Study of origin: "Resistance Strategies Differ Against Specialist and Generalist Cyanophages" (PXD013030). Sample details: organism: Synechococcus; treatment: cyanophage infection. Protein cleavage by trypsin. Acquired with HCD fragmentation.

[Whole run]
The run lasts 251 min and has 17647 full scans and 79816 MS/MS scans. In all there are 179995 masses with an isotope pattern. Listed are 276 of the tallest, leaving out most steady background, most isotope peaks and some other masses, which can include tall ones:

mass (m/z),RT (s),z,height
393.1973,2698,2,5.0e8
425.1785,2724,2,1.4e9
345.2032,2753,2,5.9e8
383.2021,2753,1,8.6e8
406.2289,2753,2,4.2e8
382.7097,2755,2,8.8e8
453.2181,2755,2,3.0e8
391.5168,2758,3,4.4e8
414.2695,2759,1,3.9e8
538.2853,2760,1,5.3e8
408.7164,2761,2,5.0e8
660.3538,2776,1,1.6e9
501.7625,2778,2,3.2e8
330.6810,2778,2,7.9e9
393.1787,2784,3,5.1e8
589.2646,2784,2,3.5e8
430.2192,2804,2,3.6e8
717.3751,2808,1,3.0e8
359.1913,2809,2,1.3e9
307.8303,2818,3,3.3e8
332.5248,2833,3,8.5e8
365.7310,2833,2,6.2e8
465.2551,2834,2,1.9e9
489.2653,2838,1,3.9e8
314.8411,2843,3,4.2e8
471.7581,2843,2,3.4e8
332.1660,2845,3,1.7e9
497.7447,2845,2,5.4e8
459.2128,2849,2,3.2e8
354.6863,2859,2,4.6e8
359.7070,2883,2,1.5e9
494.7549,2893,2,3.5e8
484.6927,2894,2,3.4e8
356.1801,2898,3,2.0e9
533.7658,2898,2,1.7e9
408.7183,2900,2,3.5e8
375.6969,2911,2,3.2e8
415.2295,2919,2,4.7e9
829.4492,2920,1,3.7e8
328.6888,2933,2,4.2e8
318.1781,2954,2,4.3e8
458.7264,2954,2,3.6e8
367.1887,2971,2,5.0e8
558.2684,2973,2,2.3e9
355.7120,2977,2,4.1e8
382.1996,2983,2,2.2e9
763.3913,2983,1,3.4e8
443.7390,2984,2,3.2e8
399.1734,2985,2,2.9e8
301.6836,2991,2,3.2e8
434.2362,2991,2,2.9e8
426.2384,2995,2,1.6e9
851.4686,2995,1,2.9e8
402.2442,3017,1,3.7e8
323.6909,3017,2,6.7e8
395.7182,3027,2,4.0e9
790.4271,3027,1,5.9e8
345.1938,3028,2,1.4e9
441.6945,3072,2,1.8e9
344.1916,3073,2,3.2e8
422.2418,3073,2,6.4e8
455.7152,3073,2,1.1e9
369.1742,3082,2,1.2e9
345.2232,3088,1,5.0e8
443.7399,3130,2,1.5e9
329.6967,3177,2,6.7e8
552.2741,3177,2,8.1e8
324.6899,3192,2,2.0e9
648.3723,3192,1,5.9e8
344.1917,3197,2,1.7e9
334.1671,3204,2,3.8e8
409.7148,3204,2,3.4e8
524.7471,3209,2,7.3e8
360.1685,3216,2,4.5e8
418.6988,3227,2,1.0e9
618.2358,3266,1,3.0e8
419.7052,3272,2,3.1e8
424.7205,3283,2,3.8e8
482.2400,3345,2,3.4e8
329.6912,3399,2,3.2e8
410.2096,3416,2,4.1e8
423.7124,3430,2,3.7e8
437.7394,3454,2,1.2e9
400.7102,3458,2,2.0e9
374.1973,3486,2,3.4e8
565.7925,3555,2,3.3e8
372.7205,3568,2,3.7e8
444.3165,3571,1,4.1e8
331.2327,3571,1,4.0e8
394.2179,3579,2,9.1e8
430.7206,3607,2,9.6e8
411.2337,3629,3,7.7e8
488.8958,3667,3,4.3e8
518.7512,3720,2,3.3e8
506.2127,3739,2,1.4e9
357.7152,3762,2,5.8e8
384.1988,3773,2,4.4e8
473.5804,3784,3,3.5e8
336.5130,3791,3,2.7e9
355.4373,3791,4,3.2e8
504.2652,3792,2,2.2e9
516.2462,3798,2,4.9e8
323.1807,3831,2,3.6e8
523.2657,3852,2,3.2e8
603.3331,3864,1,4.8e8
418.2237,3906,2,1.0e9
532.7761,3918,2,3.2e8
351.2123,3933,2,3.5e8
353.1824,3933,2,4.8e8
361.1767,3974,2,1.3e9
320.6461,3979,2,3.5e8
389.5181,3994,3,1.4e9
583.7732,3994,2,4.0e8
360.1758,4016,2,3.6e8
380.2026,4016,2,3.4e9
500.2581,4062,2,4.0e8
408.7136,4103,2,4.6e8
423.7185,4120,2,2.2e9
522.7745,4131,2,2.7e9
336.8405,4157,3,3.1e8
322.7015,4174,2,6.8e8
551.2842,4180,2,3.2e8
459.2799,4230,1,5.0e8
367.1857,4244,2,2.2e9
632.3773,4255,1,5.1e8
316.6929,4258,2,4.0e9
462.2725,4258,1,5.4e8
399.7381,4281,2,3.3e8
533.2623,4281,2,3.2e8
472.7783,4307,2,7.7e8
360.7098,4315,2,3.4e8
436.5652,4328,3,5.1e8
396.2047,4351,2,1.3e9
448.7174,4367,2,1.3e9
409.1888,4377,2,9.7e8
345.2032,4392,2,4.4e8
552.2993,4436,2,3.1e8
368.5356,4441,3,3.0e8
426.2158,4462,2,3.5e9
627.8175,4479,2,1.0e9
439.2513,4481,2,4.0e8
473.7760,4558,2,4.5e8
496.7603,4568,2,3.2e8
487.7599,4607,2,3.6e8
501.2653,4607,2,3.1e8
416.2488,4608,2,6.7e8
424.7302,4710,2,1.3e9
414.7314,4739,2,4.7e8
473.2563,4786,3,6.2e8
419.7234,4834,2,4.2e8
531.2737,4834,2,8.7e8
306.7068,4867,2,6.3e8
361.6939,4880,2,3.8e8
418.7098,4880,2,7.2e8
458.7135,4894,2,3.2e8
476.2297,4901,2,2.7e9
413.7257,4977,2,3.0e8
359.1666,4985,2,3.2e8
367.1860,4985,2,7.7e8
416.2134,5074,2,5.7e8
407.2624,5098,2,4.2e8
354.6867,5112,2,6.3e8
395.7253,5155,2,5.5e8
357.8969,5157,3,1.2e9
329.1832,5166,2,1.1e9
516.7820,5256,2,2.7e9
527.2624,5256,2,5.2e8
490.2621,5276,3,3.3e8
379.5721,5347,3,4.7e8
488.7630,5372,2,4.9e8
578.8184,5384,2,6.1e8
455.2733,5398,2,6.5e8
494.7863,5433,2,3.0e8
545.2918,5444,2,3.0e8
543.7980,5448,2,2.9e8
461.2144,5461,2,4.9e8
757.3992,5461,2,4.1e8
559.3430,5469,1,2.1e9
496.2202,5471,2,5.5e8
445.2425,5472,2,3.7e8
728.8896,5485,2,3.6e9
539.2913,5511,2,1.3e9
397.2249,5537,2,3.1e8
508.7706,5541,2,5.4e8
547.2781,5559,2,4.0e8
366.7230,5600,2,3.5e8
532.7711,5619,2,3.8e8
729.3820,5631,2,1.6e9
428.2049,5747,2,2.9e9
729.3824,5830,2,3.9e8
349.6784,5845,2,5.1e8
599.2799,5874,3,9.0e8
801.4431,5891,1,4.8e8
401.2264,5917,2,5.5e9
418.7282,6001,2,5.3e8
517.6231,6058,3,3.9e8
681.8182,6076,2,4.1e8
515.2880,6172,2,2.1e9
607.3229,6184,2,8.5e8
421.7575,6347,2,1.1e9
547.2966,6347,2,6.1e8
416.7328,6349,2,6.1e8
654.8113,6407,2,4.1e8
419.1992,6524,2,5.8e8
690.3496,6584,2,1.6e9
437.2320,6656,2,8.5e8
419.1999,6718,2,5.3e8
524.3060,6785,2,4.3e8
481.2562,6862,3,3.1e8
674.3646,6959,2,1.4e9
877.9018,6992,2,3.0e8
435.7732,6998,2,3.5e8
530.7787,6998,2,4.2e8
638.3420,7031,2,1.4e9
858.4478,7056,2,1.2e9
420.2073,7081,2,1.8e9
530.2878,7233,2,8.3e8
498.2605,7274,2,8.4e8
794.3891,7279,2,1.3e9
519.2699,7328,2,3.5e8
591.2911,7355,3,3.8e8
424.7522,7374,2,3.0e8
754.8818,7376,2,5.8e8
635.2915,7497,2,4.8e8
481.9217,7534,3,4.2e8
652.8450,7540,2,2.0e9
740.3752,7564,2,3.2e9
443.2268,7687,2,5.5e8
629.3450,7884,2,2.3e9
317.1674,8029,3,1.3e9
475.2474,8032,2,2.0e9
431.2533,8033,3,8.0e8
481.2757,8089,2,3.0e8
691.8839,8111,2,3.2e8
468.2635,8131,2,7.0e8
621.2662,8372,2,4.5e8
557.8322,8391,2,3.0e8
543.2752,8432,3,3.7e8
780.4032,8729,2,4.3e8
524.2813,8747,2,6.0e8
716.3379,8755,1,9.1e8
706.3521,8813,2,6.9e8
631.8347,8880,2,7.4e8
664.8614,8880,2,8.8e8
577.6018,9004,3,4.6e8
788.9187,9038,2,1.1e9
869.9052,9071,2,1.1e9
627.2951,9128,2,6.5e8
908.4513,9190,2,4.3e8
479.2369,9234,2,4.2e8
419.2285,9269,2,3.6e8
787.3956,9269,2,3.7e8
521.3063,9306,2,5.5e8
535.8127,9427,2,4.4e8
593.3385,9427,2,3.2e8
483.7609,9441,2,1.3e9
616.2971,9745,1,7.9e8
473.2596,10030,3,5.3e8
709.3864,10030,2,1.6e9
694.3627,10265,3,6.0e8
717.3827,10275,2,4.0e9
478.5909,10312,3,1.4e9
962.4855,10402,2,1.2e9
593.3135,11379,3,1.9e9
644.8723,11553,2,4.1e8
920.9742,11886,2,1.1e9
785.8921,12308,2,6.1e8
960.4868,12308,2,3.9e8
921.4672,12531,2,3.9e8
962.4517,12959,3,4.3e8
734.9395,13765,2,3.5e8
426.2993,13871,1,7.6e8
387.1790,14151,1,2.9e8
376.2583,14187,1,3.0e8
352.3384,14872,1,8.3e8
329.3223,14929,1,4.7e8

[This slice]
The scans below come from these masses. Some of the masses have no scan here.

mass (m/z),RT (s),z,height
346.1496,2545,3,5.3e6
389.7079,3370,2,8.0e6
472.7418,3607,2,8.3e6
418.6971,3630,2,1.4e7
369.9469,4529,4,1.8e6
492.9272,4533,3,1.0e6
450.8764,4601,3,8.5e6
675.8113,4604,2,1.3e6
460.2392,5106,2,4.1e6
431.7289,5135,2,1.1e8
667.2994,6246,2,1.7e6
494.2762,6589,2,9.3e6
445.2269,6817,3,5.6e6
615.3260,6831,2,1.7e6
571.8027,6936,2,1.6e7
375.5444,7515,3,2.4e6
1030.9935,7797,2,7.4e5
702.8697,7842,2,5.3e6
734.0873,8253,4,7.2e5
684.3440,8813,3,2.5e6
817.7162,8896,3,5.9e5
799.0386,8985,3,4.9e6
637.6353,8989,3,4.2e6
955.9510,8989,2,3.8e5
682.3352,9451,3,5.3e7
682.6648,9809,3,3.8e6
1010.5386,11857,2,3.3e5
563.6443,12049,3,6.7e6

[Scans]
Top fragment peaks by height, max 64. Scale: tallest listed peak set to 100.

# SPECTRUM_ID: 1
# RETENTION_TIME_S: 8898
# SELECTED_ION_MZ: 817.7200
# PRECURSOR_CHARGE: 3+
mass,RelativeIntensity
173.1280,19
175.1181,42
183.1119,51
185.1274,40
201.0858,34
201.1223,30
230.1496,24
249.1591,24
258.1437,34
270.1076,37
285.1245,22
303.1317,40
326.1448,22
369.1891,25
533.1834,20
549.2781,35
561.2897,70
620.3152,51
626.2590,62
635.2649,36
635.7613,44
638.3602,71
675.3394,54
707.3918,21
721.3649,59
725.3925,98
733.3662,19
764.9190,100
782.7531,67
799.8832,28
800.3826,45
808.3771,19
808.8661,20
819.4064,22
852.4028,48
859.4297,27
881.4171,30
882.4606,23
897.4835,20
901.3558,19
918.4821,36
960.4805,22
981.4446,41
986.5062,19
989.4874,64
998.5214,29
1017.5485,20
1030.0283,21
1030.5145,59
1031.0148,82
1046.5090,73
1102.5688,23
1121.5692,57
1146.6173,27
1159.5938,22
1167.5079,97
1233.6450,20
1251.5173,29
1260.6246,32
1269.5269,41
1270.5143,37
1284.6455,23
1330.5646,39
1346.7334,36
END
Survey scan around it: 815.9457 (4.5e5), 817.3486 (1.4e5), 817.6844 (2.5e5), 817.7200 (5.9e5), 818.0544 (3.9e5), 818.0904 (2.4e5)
Sequences that fit: unassigned

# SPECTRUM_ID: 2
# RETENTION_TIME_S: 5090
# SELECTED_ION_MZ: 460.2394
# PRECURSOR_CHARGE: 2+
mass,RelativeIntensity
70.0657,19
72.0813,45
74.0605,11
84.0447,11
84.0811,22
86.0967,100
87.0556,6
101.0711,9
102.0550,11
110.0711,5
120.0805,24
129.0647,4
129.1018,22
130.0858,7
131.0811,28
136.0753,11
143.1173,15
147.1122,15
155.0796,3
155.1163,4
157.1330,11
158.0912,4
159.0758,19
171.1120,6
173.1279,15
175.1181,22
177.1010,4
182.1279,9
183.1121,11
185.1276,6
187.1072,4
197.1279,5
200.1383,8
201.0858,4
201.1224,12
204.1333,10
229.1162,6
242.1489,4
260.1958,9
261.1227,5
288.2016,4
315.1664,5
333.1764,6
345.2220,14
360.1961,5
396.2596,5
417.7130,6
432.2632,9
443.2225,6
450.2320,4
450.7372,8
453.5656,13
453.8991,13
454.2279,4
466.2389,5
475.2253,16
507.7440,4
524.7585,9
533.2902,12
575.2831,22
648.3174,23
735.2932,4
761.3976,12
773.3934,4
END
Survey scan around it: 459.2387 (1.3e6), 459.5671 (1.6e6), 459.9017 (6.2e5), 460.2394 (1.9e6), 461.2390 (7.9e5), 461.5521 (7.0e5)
Sequences that fit:
1. SAIDSIE[+57.0215]K, probability 0.75
Marked peaks: [(86.0967, "imm(L/I)"), (131.0811, "a2"), (648.3174, "y5"), (129.1018, "y1-18"), (84.0811, "imm(K-17)"), (159.0758, "b2"), (147.1122, "y1"), (533.2902, "y4"), (761.3976, "y6"), (130.0858, "y1-17"), (333.1764, "y2"), (315.1664, "y2-18")]

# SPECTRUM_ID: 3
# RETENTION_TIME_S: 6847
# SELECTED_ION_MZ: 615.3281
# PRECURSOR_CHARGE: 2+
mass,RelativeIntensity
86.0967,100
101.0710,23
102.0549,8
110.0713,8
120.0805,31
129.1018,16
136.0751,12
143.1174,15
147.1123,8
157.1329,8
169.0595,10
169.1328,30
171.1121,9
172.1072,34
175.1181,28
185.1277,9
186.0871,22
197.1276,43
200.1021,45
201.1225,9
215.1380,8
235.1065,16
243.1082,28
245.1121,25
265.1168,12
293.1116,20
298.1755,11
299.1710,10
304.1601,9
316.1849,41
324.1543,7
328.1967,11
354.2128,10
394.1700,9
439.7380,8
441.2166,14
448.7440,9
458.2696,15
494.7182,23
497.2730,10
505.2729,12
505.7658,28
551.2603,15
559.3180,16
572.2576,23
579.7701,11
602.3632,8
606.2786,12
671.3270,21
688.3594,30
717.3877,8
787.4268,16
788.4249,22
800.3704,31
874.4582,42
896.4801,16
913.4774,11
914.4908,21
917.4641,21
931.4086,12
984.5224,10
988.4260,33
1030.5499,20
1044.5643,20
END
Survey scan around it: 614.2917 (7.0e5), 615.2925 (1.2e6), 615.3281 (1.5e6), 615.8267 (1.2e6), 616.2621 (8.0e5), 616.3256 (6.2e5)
Sequences that fit:
1. [+57.0215]-AAIEADTGVGLR, probability 0.65
Marked peaks: [(86.0967, "imm(L/I)"), (200.1021, "b2"), (172.1072, "a2"), (175.1181, "y1"), (101.0710, "a1"), (788.4249, "y8"), (917.4641, "y9"), (1030.5499, "y10"), (328.1967, "y3-17"), (602.3632, "y6"), (102.0549, "imm(E)"), (717.3877, "y7")]

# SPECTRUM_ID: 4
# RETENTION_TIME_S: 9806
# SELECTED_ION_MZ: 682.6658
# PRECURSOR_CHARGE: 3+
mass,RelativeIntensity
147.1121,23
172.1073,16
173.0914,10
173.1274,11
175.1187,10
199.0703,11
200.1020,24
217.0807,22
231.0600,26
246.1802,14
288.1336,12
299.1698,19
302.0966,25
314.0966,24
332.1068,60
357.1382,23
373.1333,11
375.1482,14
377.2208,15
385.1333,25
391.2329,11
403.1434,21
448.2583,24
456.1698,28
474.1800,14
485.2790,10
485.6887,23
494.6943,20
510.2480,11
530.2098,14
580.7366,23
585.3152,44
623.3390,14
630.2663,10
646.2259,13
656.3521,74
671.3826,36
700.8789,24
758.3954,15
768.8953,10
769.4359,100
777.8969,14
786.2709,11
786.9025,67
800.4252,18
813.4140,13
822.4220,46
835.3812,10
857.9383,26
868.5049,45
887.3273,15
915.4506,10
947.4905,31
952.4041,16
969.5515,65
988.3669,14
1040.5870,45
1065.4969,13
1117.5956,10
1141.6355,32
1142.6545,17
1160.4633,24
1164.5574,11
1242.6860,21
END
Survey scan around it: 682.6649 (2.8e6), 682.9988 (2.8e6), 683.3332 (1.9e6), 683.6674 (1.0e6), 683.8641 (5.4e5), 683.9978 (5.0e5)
Sequences that fit:
1. TN[+0.9840]DAAGDGTTTATVLAHAMVK, probability 0.98
Marked peaks: [(769.4359, "y7"), (656.3521, "y6"), (786.9025, "y16^2"), (969.5515, "y9"), (332.1068, "b3"), (822.4220, "y17^2"), (1040.5870, "y10"), (868.5049, "y8"), (585.3152, "y5"), (1141.6355, "y11"), (456.1698, "b5-18"), (857.9383, "y18^2"), (231.0600, "internal-N[+0.9840]D"), (385.1333, "b4-18"), (302.0966, "internal-N[+0.9840]DA"), (700.8789, "y14^2"), (200.1020, "internal-AAG"), (314.0966, "b3-18"), (448.2583, "y4"), (1160.4633, "b13-18"), (147.1121, "y1"), (217.0807, "b2"), (403.1434, "b4"), (1242.6860, "y12"), (377.2208, "y3"), (887.3273, "b10-18"), (758.3954, "y15^2"), (246.1802, "y2"), (375.1482, "a4"), (474.1800, "b5"), (777.8969, "y16-18^2"), (813.4140, "y17-18^2"), (646.2259, "b7"), (199.0703, "b2-18"), (373.1333, "internal-N[+0.9840]DAA"), (173.0914, "internal-TA"), (915.4506, "y19^2"), (485.2790, "y9^2"), (835.3812, "b18^2")]

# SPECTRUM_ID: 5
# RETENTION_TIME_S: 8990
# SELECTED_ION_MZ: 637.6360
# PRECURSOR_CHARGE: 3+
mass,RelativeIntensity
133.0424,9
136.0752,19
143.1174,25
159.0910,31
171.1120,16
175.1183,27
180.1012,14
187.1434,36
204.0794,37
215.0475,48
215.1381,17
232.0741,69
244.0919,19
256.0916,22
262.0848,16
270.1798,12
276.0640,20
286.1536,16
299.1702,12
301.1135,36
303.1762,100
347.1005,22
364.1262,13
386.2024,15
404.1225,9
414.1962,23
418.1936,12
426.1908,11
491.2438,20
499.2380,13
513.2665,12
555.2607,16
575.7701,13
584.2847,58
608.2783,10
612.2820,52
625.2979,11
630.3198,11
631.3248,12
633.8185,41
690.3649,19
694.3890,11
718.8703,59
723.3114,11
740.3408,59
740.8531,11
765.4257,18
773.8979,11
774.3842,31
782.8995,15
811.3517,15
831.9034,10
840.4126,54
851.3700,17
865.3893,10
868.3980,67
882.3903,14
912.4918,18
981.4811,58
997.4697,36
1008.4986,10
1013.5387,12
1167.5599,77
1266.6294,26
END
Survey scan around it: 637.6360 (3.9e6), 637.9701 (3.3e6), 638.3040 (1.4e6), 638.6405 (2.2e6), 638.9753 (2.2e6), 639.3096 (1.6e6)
Sequences that fit:
1. AC[+57.0215]DQGLVWLQQGHDQR, probability 0.99
Marked peaks: [(303.1762, "y2"), (1167.5599, "y9"), (232.0741, "b2"), (868.3980, "y7"), (718.8703, "y12^2"), (740.3408, "y6"), (584.2847, "y9^2"), (981.4811, "y8"), (840.4126, "y14^2"), (612.2820, "y5"), (633.8185, "y10^2"), (204.0794, "a2"), (301.1135, "internal-DQG"), (774.3842, "y13-17^2"), (159.0910, "imm(W)"), (175.1183, "y1"), (1266.6294, "y10"), (143.1174, "internal-GL-28"), (414.1962, "internal-DQGL"), (347.1005, "b3"), (491.2438, "y8^2"), (276.0640, "internal-C[+57.0215]D"), (244.0919, "internal-DQ"), (690.3649, "y11^2"), (851.3700, "y7-17"), (171.1120, "internal-GL"), (555.2607, "y4"), (286.1536, "y2-17"), (782.8995, "y13^2"), (575.7701, "y9-17^2"), (299.1702, "internal-QGL"), (270.1798, "internal-GLV"), (723.3114, "y6-17"), (426.1908, "y7-17^2"), (773.8979, "y13-18^2"), (831.9034, "y14-17^2"), (133.0424, "imm(C(cam))"), (404.1225, "internal-C[+57.0215]DQ")]
Probably co-isolated: M[+15.9949]NTFAYIGSVR (2+), giving b2 262.0848, y6 694.3890, y7 765.4257, y8 912.4918, y9 1013.5387

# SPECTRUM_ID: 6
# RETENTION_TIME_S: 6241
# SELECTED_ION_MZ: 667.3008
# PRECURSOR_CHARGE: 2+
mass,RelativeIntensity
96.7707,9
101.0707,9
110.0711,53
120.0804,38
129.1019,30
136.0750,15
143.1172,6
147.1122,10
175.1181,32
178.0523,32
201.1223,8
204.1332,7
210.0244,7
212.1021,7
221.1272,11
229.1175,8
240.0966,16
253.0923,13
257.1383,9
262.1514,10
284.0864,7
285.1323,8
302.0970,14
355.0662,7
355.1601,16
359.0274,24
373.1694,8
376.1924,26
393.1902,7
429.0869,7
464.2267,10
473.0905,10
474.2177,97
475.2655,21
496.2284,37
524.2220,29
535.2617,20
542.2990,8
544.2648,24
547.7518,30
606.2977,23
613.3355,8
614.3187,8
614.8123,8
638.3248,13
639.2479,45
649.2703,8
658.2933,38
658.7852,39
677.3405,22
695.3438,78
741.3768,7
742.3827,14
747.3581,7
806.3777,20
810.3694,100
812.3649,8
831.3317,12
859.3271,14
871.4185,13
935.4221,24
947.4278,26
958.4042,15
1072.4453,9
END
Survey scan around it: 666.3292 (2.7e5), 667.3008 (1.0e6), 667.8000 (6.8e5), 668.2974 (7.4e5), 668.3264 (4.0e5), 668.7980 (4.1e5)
Sequences that fit:
1. [-17.0265]-QQFHDGYVNSR, probability 0.99
Marked peaks: [(810.3694, "y7"), (474.2177, "y8^2"), (695.3438, "y6"), (110.0711, "imm(H)"), (639.2479, "b5"), (658.7852, "parent-17^2"), (658.2933, "parent-18^2"), (120.0804, "imm(F)"), (496.2284, "a4"), (175.1181, "y1"), (547.7518, "y9^2"), (524.2220, "b4"), (947.4278, "y8"), (376.1924, "y3"), (240.0966, "b2"), (136.0750, "imm(Y)"), (958.4042, "b8"), (859.3271, "b7"), (253.0923, "internal-HD"), (638.3248, "y5"), (262.1514, "y2"), (257.1383, "internal-FH-28"), (101.0707, "imm(Q)"), (1072.4453, "b9"), (285.1323, "internal-FH"), (212.1021, "a2")]
Probably co-isolated: EGDVEEAAAAAM[+15.9949]R (2+), giving b3 302.0970, y3 393.1902, y4 464.2267, y5 535.2617, y6 606.2977, y7 677.3405, y8 806.3777, y9 935.4221

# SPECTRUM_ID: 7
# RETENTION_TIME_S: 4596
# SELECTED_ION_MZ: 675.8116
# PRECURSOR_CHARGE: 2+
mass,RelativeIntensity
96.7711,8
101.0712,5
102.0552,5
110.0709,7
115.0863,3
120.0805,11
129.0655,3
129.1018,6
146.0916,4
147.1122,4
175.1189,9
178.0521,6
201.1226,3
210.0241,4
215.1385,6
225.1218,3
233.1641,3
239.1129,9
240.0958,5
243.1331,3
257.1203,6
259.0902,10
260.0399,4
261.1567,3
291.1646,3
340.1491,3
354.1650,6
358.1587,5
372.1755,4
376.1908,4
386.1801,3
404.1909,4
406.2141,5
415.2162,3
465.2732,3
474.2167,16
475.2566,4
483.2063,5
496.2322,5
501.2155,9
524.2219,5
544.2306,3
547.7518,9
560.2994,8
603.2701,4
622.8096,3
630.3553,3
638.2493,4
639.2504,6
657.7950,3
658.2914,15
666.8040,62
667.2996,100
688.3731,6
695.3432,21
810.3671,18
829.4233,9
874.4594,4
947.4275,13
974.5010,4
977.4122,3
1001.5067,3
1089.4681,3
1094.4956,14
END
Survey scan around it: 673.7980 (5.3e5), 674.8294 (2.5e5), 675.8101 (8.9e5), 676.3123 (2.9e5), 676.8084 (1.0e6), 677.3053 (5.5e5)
Compared with scan 6, the neutral mass is about 17.02 Da heavier. Shared peaks include that scan's y1, y3, y6, y7, y8, y8^2 and y9^2. Shifted by that mass: that scan's b2 to 257.1203, b9 to 1089.4681.
Sequences that fit:
1. QQFHDGYVNSR, probability 0.99
Marked peaks: [(667.2996, "parent-17^2"), (666.8040, "parent-18^2"), (695.3432, "y6"), (810.3671, "y7"), (474.2167, "y8^2"), (1094.4956, "y9"), (947.4275, "y8"), (120.0805, "imm(F)"), (547.7518, "y9^2"), (175.1189, "y1"), (239.1129, "b2-18"), (110.0709, "imm(H)"), (257.1203, "b2"), (639.2504, "b5-17"), (240.0958, "b2-17"), (101.0712, "a1"), (524.2219, "b4-17"), (603.2701, "y10-17^2"), (475.2566, "y4"), (376.1908, "y3"), (404.1909, "b3"), (386.1801, "b3-18"), (1089.4681, "b9")]

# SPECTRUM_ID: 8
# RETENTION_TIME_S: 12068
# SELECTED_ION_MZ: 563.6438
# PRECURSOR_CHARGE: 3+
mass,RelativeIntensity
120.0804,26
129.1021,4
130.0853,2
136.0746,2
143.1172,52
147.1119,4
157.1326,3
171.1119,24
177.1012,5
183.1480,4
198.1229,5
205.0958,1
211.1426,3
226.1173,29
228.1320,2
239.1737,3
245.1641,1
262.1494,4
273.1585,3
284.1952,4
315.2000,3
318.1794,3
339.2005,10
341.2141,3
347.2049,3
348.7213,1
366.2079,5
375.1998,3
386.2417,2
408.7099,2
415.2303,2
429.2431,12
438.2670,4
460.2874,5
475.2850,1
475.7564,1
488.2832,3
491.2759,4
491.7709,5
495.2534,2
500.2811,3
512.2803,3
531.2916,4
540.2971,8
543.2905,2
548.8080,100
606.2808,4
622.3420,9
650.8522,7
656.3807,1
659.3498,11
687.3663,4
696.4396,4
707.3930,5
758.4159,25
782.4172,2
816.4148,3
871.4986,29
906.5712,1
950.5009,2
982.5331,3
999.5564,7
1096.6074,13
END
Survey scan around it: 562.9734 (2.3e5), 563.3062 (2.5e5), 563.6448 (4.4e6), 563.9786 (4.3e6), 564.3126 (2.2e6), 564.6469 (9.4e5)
Sequences that fit: unassigned

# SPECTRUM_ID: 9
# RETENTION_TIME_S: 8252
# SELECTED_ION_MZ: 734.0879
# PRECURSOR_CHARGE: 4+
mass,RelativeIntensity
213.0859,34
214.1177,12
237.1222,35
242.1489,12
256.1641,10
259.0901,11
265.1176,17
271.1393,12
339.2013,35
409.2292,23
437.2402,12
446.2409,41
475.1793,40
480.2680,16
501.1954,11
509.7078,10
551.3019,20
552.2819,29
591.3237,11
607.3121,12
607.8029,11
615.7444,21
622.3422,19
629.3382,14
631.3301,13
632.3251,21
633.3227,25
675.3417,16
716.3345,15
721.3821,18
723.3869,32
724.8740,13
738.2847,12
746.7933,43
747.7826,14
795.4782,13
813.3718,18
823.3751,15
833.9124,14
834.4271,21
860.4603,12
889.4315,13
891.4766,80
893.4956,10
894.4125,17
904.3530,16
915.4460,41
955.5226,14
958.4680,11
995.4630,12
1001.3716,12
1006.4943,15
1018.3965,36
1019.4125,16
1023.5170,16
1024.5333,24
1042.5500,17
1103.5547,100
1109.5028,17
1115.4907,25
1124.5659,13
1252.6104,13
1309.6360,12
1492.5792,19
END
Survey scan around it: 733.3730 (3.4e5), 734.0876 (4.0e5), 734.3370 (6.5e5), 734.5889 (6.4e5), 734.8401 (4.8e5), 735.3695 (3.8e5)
Sequences that fit:
1. C[+57.0215]C[+57.0215]DKPATANPDFDPLQPDPATAAAPHR, probability 0.90
Marked peaks: [(1103.5547, "y11"), (891.4766, "y9"), (746.7933, "b13^2"), (446.2409, "y9^2"), (475.1793, "internal-PDFD"), (1018.3965, "b9"), (339.2013, "internal-PLQ"), (213.0859, "internal-PD"), (723.3869, "y7"), (552.2819, "y11^2"), (409.2292, "y3"), (615.7444, "b11^2"), (551.3019, "y5"), (1492.5792, "b13"), (622.3422, "y6"), (721.3821, "y14^2"), (480.2680, "y4"), (904.3530, "b8"), (1006.4943, "y10"), (214.1177, "internal-AAA"), (738.2847, "b13-17^2"), (242.1489, "internal-LQ"), (607.3121, "y12-18^2"), (1001.3716, "b9-17"), (437.2402, "y9-18^2"), (501.1954, "b9-17^2"), (607.8029, "y12-17^2"), (958.4680, "y18^2"), (509.7078, "b9^2")]

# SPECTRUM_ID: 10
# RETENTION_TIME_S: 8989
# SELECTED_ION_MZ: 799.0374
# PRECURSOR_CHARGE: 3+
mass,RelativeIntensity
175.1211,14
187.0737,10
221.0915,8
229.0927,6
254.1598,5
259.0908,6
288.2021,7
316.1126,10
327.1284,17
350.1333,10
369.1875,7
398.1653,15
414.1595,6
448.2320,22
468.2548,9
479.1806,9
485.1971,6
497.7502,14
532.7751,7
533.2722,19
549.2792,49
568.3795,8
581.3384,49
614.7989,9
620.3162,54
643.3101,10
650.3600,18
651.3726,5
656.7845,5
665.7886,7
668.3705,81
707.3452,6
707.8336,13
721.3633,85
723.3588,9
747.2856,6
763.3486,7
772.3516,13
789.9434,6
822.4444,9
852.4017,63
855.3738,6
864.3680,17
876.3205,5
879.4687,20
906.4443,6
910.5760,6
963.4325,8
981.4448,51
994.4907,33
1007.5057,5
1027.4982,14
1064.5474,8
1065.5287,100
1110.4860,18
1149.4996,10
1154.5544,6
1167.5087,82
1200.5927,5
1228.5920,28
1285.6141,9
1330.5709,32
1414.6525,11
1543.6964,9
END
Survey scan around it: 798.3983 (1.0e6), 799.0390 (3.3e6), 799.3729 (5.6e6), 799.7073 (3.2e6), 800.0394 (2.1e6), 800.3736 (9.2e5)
Sequences that fit:
1. RPDVISPGGN[+0.9840]AYGEEMTATC[+57.0215]LR, probability 0.99
Marked peaks: [(1065.5287, "b11"), (721.3633, "y6"), (1167.5087, "y10"), (668.3705, "b6"), (852.4017, "y7"), (620.3162, "y5"), (981.4448, "y8"), (549.2792, "y4"), (581.3384, "b5"), (994.4907, "b10"), (1330.5709, "y11"), (1228.5920, "b12"), (448.2320, "y3"), (879.4687, "b9"), (533.2722, "b11^2"), (650.3600, "b6-18"), (1110.4860, "y9"), (864.3680, "y16^2"), (327.1284, "internal-PGGN[+0.9840]"), (398.1653, "internal-PGGN[+0.9840]A"), (175.1211, "y1"), (497.7502, "b10^2"), (772.3516, "b15^2"), (707.8336, "b14^2"), (1414.6525, "b14"), (316.1126, "internal-GEE"), (643.3101, "b13^2"), (1149.4996, "y10-18"), (350.1333, "internal-N[+0.9840]AY"), (468.2548, "b4"), (1543.6964, "b15"), (614.7989, "b12^2"), (1285.6141, "b13"), (822.4444, "b8"), (963.4325, "y8-18"), (221.0915, "internal-YG"), (369.1875, "b3"), (665.7886, "y11^2"), (288.2021, "y2"), (763.3486, "b15-18^2"), (259.0908, "internal-EE"), (656.7845, "y11-18^2"), (254.1598, "b2"), (1200.5927, "a12")]

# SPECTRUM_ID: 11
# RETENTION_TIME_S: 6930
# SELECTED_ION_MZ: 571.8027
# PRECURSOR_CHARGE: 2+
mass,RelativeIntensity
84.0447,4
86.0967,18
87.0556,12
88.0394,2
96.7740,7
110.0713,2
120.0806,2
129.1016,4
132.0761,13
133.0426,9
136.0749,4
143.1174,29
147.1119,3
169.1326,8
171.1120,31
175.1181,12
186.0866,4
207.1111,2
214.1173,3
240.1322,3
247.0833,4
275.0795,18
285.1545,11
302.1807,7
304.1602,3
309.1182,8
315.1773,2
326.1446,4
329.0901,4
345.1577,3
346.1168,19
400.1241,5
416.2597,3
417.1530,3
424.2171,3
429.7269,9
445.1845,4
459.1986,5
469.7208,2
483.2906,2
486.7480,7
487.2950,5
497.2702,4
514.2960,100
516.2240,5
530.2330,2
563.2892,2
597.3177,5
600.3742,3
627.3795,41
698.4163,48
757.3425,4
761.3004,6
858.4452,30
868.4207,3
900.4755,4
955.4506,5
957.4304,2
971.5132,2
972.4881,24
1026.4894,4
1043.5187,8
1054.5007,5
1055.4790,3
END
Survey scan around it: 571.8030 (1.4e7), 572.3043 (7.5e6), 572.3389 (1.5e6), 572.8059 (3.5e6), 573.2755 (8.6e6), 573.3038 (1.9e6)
Sequences that fit:
1. VANC[+57.0215]ALPLER, probability 0.99
Marked peaks: [(514.2960, "y4"), (698.4163, "y6"), (627.3795, "y5"), (171.1120, "b2"), (858.4452, "y7"), (143.1174, "a2"), (972.4881, "y8"), (346.1168, "internal-ANC[+57.0215]"), (86.0967, "imm(L/I)"), (275.0795, "internal-NC[+57.0215]"), (175.1181, "y1"), (87.0556, "imm(N)"), (285.1545, "b3"), (429.7269, "y7^2"), (133.0426, "imm(C(cam))"), (1043.5187, "y9"), (486.7480, "y8^2"), (516.2240, "b5"), (459.1986, "internal-NC[+57.0215]AL"), (186.0866, "internal-AN"), (84.0447, "imm(E-18)"), (1026.4894, "y9-17"), (445.1845, "b4"), (497.2702, "y4-17"), (247.0833, "internal-NC[+57.0215]-28"), (345.1577, "internal-C[+57.0215]AL"), (417.1530, "internal-ANC[+57.0215]A"), (304.1602, "y2"), (563.2892, "parent-17^2")]

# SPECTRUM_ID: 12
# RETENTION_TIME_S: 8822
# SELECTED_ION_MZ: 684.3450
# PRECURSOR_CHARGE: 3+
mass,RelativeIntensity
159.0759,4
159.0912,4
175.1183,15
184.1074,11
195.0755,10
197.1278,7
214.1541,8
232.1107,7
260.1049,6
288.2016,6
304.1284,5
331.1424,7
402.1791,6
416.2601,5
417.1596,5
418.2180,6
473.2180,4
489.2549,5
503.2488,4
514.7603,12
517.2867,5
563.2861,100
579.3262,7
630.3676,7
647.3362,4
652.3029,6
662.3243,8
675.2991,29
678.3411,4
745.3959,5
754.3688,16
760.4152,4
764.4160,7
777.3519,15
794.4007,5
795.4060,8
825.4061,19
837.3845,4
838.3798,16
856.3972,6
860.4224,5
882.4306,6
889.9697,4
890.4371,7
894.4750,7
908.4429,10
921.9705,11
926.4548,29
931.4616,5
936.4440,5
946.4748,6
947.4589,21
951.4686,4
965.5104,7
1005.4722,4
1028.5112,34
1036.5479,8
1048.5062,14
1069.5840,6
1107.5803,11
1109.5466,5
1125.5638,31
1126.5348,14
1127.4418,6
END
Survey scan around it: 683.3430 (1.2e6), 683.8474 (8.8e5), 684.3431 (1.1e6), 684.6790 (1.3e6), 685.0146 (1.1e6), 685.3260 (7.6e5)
Sequences that fit:
1. KPEGEAAAATPPADDLVWGR, probability 0.99
Marked peaks: [(563.2861, "y10^2"), (1028.5112, "y9"), (1125.5638, "y10"), (926.4548, "b10"), (825.4061, "b9"), (754.3688, "b8"), (175.1183, "y1"), (514.7603, "y9^2"), (908.4429, "b10-18"), (630.3676, "y5"), (418.2180, "y3"), (931.4616, "y8"), (745.3959, "y6"), (860.4224, "y7"), (517.2867, "y4"), (159.0912, "imm(W)"), (678.3411, "parent-18^3"), (503.2488, "b11-18^2")]
Probably co-isolated: GTYTGLDVDIC[+57.0215]R (2+), giving b2 159.0759, y5 662.3243, y6 777.3519, y7 890.4371, y8 947.4589, y9 1048.5062

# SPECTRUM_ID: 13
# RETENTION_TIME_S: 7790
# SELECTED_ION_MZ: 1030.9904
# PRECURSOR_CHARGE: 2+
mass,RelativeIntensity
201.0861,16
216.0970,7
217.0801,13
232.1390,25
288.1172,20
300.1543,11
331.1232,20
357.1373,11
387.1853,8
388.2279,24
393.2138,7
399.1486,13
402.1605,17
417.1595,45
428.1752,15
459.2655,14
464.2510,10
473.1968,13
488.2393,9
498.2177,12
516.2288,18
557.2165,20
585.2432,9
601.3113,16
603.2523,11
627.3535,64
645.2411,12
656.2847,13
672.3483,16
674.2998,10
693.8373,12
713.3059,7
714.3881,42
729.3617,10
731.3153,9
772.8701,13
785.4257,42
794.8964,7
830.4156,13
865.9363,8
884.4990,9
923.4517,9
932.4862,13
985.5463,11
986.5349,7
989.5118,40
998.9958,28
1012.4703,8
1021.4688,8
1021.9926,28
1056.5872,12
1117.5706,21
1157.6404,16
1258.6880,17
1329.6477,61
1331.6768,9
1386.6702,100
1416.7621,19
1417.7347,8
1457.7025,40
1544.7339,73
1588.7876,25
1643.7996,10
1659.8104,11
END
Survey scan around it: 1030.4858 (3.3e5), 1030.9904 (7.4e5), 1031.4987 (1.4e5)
Sequences that fit:
1. TNDAAGDGTTTATVLAHAM[+15.9949]VK, probability 0.90
Marked peaks: [(785.4257, "y7"), (1021.9926, "parent-18^2"), (998.9958, "parent-64^2"), (1588.7876, "y16"), (331.1232, "b3"), (1416.7621, "y14"), (1258.6880, "y12"), (402.1605, "b4"), (1157.6404, "y11"), (672.3483, "y6"), (601.3113, "y5"), (473.1968, "b5"), (830.4156, "y17^2"), (645.2411, "b7"), (1056.5872, "y10"), (1659.8104, "y17"), (985.5463, "y9"), (464.2510, "y4"), (884.4990, "y8"), (923.4517, "y19^2"), (865.9363, "y18^2"), (393.2138, "y3"), (794.8964, "y16^2"), (216.0970, "b2")]

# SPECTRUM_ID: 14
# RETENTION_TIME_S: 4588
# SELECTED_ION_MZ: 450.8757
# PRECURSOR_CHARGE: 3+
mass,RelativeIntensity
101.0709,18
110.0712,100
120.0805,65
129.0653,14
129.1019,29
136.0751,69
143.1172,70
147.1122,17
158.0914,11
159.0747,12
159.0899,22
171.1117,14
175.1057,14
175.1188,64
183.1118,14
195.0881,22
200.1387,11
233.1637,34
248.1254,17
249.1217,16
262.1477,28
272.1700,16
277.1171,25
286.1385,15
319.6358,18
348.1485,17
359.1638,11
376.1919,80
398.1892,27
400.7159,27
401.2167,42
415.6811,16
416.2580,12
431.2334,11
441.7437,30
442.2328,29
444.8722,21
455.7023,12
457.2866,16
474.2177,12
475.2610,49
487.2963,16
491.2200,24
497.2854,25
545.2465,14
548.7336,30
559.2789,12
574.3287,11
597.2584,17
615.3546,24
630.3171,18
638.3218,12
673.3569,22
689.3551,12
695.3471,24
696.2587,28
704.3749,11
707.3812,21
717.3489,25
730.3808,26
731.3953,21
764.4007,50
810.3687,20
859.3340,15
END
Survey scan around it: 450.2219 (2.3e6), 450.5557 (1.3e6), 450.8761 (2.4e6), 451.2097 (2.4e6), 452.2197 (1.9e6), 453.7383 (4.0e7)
The same neutral mass as scan 7, in a different charge state and at about the same time. The peaks in common include scan 7's y1, y3, y4, y6, y7 and y8^2.
Sequences that fit:
1. QQFHDGYVNSR, probability 0.99
Marked peaks: [(110.0712, "imm(H)"), (376.1919, "y3"), (136.0751, "imm(Y)"), (120.0805, "imm(F)"), (175.1188, "y1"), (475.2610, "y4"), (262.1477, "y2"), (696.2587, "b6-17"), (695.3471, "y6"), (444.8722, "parent-18^3"), (810.3687, "y7"), (319.6358, "b5-18^2"), (101.0709, "a1"), (348.1485, "b6-18^2"), (859.3340, "b7-17"), (545.2465, "b9^2"), (474.2177, "y8^2"), (638.3218, "y5"), (158.0914, "y1-17"), (359.1638, "y3-17")]

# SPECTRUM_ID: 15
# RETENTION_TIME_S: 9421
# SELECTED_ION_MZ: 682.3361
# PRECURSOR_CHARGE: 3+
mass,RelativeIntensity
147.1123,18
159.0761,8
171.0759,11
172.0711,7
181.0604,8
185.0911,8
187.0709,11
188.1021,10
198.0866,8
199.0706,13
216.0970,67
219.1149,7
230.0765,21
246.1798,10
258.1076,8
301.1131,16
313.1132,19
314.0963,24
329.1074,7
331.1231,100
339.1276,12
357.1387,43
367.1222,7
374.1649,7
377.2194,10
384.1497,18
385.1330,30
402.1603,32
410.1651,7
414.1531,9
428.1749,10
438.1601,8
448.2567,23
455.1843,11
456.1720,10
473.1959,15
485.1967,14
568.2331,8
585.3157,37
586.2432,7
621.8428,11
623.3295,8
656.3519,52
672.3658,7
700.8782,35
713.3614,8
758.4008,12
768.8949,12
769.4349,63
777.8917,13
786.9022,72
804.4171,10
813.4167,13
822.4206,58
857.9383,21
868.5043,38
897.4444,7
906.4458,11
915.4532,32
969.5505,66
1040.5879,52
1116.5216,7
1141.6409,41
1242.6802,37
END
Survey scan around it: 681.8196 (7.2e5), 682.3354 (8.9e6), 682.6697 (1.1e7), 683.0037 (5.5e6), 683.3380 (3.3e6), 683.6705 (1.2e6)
Compared with scan 4, the neutral mass is about 0.99 Da lighter. Recurring here: scan 4's y10, y11, y12, y14^2, y16^2, y17^2, y18^2 and y19^2. Shifted by that mass: that scan's b2 to 216.0970, b3 to 331.1231, b4 to 402.1603, b5 to 473.1959.
Sequences that fit:
1. TNDAAGDGTTTATVLAHAMVK, probability 0.99
Marked peaks: [(331.1231, "b3"), (786.9022, "y16^2"), (216.0970, "b2"), (969.5505, "y9"), (769.4349, "y7"), (822.4206, "y17^2"), (656.3519, "y6"), (1040.5879, "y10"), (1141.6409, "y11"), (868.5043, "y8"), (1242.6802, "y12"), (585.3157, "y5"), (700.8782, "y14^2"), (915.4532, "y19^2"), (402.1603, "b4"), (385.1330, "b4-17"), (314.0963, "b3-17"), (448.2567, "y4"), (857.9383, "y18^2"), (230.0765, "internal-ND"), (313.1132, "b3-18"), (147.1123, "y1"), (384.1497, "b4-18"), (301.1131, "internal-NDA"), (473.1959, "b5"), (199.0706, "b2-17"), (777.8917, "y16-18^2"), (813.4167, "y17-18^2"), (455.1843, "b5-18"), (187.0709, "internal-DA"), (621.8428, "y12^2"), (906.4458, "y19-18^2"), (377.2194, "y3"), (246.1798, "y2"), (188.1021, "a2"), (456.1720, "b5-17"), (198.0866, "b2-18"), (258.1076, "internal-DAA"), (159.0761, "internal-GT"), (374.1649, "a4"), (672.3658, "y13^2")]

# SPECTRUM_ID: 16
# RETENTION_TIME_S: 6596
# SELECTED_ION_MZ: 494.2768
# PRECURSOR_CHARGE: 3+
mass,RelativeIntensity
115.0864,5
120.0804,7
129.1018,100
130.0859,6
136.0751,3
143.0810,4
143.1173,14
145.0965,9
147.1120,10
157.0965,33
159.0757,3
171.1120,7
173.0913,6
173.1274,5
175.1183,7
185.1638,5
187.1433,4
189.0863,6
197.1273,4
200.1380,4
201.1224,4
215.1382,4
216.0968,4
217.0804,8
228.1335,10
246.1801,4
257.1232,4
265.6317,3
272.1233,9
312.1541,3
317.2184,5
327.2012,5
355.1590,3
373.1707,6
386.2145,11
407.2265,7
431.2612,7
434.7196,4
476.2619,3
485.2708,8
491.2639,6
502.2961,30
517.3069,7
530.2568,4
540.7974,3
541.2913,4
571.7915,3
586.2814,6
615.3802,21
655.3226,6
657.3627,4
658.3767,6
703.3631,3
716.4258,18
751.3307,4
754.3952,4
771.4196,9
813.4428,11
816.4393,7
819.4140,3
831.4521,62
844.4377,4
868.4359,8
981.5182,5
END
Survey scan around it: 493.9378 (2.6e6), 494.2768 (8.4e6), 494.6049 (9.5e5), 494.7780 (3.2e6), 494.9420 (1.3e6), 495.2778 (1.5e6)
Sequences that fit:
1. ATGGLVINVNSHAAR as its M+1 isotope, probability 0.90
Marked peaks: [(145.0965, "a2"), (868.4359, "y8"), (175.1183, "y1"), (491.2639, "y9^2"), (655.3226, "y6"), (173.0913, "b2"), (981.5182, "y9"), (434.7196, "y8^2"), (754.3952, "y7"), (540.7974, "y10^2")]

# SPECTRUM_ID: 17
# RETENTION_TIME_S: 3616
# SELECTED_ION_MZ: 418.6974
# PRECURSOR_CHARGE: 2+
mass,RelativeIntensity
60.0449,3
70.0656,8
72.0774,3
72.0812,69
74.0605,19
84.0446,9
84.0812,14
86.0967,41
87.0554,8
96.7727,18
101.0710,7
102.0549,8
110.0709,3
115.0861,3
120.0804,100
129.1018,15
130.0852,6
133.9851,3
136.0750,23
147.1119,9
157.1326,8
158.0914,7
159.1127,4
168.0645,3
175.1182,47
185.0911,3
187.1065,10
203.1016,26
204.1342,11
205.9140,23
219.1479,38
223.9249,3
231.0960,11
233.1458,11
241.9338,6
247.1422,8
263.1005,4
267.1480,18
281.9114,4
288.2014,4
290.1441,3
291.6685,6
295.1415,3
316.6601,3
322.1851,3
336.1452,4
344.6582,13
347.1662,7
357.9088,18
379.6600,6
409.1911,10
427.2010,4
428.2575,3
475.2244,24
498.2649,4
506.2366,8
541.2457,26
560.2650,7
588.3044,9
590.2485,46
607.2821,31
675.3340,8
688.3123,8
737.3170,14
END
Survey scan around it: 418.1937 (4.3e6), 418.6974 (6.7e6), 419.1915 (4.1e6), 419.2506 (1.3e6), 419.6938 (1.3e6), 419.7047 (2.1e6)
Sequences that fit:
1. VFDQGDR, probability 0.99
Marked peaks: [(120.0804, "imm(F)"), (72.0812, "imm(V)"), (175.1182, "y1"), (590.2485, "y5"), (219.1479, "a2"), (475.2244, "y4"), (737.3170, "y6"), (84.0446, "imm(Q-17)"), (247.1422, "b2"), (158.0914, "y1-17"), (347.1662, "y3"), (101.0710, "imm(Q)"), (263.1005, "internal-FD"), (290.1441, "y2")]

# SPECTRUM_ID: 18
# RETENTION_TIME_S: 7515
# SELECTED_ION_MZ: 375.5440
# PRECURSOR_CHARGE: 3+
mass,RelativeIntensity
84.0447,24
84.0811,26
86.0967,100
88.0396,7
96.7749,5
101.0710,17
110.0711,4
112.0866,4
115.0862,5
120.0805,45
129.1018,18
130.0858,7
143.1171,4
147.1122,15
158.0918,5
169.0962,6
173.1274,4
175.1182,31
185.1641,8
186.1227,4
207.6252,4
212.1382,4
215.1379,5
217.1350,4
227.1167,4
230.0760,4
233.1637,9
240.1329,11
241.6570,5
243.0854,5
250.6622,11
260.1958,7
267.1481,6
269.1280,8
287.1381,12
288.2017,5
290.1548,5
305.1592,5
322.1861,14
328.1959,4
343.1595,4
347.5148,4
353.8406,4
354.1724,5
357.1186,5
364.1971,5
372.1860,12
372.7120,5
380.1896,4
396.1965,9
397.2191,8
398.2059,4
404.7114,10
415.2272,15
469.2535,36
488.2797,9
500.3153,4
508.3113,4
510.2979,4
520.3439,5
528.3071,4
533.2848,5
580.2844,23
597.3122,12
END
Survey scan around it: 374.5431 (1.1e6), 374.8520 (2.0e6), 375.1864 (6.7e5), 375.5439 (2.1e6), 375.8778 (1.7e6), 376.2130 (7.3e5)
Sequences that fit:
1. [+57.0215]-AKASIQFFR, probability 0.55
2. AK[+57.0215]ASIQFFR, probability 0.15
Marked peaks, assuming the first: [(86.0967, "imm(L/I)"), (120.0805, "b2-18^2"), (469.2535, "y3"), (175.1182, "y1"), (84.0811, "imm(K-17)"), (84.0447, "imm(Q-17)"), (580.2844, "y4-17"), (101.0710, "a1"), (415.2272, "b4"), (322.1861, "y2"), (597.3122, "y4"), (240.1329, "b2-17"), (397.2191, "b4-18"), (158.0918, "y1-17"), (305.1592, "y2-17"), (112.0866, "imm(R-17)"), (500.3153, "a5"), (510.2979, "b5-18"), (528.3071, "b5"), (328.1959, "b3"), (398.2059, "b4-17")]

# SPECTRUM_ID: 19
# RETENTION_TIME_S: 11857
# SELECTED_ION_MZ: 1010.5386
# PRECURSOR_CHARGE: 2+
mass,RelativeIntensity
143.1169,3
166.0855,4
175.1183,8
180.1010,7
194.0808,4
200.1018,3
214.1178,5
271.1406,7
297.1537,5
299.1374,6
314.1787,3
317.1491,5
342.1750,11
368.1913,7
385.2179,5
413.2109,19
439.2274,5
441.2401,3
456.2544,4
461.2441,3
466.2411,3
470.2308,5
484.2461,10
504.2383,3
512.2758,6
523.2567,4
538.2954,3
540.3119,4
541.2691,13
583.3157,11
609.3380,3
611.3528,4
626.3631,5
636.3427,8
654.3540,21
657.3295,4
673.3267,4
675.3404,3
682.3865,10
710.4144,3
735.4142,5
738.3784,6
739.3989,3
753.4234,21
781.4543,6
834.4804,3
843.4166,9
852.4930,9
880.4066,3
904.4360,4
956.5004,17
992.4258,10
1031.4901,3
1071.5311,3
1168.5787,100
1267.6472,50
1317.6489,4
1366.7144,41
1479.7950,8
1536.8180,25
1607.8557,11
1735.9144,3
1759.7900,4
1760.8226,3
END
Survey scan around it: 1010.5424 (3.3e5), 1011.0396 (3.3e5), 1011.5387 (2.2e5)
Sequences that fit:
1. AAAAGAAGLVVPDLPLEEAER, probability 0.99
Marked peaks: [(1168.5787, "y10"), (1267.6472, "y11"), (1366.7144, "y12"), (1536.8180, "y14"), (654.3540, "b9"), (753.4234, "b10"), (413.2109, "b6"), (956.5004, "y8"), (541.2691, "b8"), (1607.8557, "y15"), (342.1750, "b5"), (484.2461, "b7"), (843.4166, "y7"), (852.4930, "b11"), (1479.7950, "y13"), (636.3427, "b9-18"), (175.1183, "y1"), (271.1406, "internal-AAAG"), (214.1178, "b3"), (735.4142, "b10-18"), (385.2179, "a6"), (626.3631, "a9"), (456.2544, "a7"), (523.2567, "b8-18"), (200.1018, "internal-AAG"), (1071.5311, "y9"), (466.2411, "b7-18"), (314.1787, "a5"), (1735.9144, "y17"), (834.4804, "b11-18"), (504.2383, "y4")]

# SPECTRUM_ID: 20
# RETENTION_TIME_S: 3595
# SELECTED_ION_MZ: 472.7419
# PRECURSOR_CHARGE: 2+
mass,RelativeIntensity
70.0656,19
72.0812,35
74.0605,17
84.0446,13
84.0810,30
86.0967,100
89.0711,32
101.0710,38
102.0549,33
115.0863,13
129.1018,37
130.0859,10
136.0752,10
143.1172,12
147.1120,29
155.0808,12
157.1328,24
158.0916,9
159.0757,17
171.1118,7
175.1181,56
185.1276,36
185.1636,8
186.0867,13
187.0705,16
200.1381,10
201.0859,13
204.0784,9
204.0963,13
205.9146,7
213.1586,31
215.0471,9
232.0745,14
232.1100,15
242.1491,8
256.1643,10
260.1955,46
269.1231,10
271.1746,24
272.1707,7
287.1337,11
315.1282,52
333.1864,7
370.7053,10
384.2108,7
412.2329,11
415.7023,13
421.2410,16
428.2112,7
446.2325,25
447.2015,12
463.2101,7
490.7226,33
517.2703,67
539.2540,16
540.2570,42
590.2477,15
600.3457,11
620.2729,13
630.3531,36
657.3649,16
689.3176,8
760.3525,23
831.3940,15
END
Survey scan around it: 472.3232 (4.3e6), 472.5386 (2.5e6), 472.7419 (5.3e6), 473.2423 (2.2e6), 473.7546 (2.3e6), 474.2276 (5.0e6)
Sequences that fit:
1. IAAVDENGR, probability 0.98
Marked peaks: [(86.0967, "imm(L/I)"), (175.1181, "y1"), (185.1276, "b2"), (72.0812, "imm(V)"), (102.0549, "imm(E)"), (157.1328, "a2"), (760.3525, "y7"), (590.2477, "y5"), (831.3940, "y8"), (84.0446, "imm(E-18)"), (256.1643, "b3"), (158.0916, "y1-17"), (689.3176, "y6"), (242.1491, "internal-AAV")]

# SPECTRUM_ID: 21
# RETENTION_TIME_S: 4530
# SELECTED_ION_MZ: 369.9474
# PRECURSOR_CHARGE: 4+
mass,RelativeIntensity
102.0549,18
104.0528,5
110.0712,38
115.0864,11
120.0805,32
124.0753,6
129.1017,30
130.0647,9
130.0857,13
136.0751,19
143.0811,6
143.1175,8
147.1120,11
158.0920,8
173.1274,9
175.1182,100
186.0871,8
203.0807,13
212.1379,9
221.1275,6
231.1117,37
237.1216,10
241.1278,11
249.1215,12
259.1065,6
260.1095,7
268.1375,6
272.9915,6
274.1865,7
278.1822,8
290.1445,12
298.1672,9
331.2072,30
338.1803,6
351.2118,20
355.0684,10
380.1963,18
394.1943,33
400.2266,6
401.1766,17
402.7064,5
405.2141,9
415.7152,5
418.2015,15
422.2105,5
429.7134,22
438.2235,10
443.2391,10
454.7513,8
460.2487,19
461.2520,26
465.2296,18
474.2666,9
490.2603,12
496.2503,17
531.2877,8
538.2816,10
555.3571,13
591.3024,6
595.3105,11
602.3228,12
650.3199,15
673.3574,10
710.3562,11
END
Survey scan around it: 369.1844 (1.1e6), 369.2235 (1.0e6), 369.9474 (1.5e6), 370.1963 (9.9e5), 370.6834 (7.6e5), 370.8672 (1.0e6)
Sequences that fit:
1. QRPGLDHAALQDR, probability 0.99
Marked peaks: [(175.1182, "y1"), (110.0712, "imm(H)"), (394.1943, "b7-17^2"), (429.7134, "b8-17^2"), (465.2296, "b9-17^2"), (401.1766, "y3-17"), (650.3199, "b6-17"), (418.2015, "y3"), (290.1445, "y2"), (602.3228, "y5"), (673.3574, "y6"), (438.2235, "b8^2"), (158.0920, "y1-17"), (531.2877, "y4"), (268.1375, "b2-17"), (402.7064, "b7^2"), (422.2105, "b4-17")]

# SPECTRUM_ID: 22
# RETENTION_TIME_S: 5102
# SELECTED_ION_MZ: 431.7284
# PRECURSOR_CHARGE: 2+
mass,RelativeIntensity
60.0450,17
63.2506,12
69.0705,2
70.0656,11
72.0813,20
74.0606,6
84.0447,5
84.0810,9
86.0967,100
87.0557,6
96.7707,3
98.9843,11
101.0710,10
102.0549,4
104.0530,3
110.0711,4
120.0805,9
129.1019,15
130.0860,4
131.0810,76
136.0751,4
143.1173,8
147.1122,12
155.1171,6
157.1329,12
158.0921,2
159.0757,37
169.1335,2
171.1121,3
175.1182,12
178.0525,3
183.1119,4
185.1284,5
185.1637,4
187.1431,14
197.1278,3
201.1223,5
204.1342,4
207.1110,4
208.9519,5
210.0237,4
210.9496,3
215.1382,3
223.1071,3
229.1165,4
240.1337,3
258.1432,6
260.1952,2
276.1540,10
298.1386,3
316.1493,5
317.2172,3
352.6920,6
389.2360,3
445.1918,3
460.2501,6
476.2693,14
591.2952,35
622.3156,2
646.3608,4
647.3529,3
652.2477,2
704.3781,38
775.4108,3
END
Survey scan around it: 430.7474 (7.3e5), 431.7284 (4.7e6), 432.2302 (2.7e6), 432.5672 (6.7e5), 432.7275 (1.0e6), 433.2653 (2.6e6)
Sequences that fit:
1. SAIDSIEK, probability 0.99
Marked peaks: [(86.0967, "imm(L/I)"), (131.0810, "a2"), (704.3781, "y6"), (159.0757, "b2"), (591.2952, "y5"), (60.0450, "a1"), (129.1019, "y1-18"), (476.2693, "y4"), (147.1122, "y1"), (157.1329, "internal-AI-28"), (276.1540, "y2"), (84.0810, "imm(K-17)"), (258.1432, "y2-18"), (352.6920, "y6^2"), (84.0447, "imm(E-18)"), (185.1284, "internal-AI"), (201.1223, "internal-SI"), (316.1493, "internal-IDS"), (130.0860, "y1-17"), (229.1165, "internal-ID"), (183.1119, "internal-SI-18"), (102.0549, "imm(E)"), (775.4108, "y7"), (298.1386, "internal-IDS-18"), (389.2360, "y3"), (445.1918, "internal-DSIE")]

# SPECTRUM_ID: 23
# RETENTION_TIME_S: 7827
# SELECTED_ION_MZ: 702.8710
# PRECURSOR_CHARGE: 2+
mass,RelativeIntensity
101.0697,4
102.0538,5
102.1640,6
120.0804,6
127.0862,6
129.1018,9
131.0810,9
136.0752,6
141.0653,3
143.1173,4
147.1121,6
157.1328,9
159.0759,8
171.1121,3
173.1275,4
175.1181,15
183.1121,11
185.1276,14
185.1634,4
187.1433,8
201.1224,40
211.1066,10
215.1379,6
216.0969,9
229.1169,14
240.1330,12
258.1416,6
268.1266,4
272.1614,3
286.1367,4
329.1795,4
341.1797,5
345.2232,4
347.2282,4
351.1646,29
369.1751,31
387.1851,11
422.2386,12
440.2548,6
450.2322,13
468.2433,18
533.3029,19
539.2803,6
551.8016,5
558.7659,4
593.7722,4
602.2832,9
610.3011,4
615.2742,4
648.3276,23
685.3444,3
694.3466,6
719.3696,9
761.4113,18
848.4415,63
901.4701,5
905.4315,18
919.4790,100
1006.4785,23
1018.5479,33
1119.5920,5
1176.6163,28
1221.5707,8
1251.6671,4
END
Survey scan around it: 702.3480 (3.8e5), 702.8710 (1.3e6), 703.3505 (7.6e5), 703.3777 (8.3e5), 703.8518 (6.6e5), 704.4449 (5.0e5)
Sequences that fit:
1. EVGTVASIDTSGIR, probability 0.99
Marked peaks: [(919.4790, "y9"), (848.4415, "y8"), (201.1224, "a2"), (1018.5479, "y10"), (369.1751, "b4-18"), (1176.6163, "y12"), (648.3276, "y6"), (533.3029, "y5"), (761.4113, "y7"), (468.2433, "b5-18"), (175.1181, "y1"), (229.1169, "b2"), (387.1851, "b4"), (211.1066, "b2-18"), (131.0810, "internal-GT-28"), (159.0759, "internal-GT"), (539.2803, "b6-18"), (694.3466, "parent-17^2"), (258.1416, "a3"), (1119.5920, "y11"), (102.0538, "a1"), (901.4701, "y9-18"), (286.1367, "b3"), (345.2232, "y3"), (143.1173, "internal-VA-28"), (329.1795, "internal-GTVA"), (268.1266, "b3-18"), (171.1121, "internal-VA"), (272.1614, "internal-TVA"), (141.0653, "internal-GT-18")]

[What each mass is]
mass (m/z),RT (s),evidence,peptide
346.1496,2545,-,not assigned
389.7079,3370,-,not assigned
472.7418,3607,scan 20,IAAVDENGR
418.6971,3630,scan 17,VFDQGDR
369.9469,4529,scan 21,QRPGLDHAALQDR
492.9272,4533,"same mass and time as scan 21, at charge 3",QRPGLDHAALQDR
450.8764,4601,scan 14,QQFHDGYVNSR
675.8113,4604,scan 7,QQFHDGYVNSR
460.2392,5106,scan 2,SAIDSIE[+57.0215]K (uncertain)
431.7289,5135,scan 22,SAIDSIEK
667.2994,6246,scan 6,[-17.0265]-QQFHDGYVNSR
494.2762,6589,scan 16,ATGGLVINVNSHAAR as its M+1 isotope
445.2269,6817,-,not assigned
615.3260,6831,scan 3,[+57.0215]-AAIEADTGVGLR (uncertain)
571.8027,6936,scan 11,VANC[+57.0215]ALPLER
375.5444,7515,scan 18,[+57.0215]-AKASIQFFR (uncertain)
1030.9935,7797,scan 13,TNDAAGDGTTTATVLAHAM[+15.9949]VK
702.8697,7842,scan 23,EVGTVASIDTSGIR
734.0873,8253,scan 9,C[+57.0215]C[+57.0215]DKPATANPDFDPLQPDPATAAAPHR
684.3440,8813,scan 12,KPEGEAAAATPPADDLVWGR
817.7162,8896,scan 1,not assigned
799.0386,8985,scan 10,RPDVISPGGN[+0.9840]AYGEEMTATC[+57.0215]LR
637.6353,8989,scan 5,AC[+57.0215]DQGLVWLQQGHDQR
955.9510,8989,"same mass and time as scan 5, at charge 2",AC[+57.0215]DQGLVWLQQGHDQR
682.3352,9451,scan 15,TNDAAGDGTTTATVLAHAMVK
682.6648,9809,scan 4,TN[+0.9840]DAAGDGTTTATVLAHAMVK
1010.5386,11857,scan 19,AAAAGAAGLVVPDLPLEEAER
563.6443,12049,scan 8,not assigned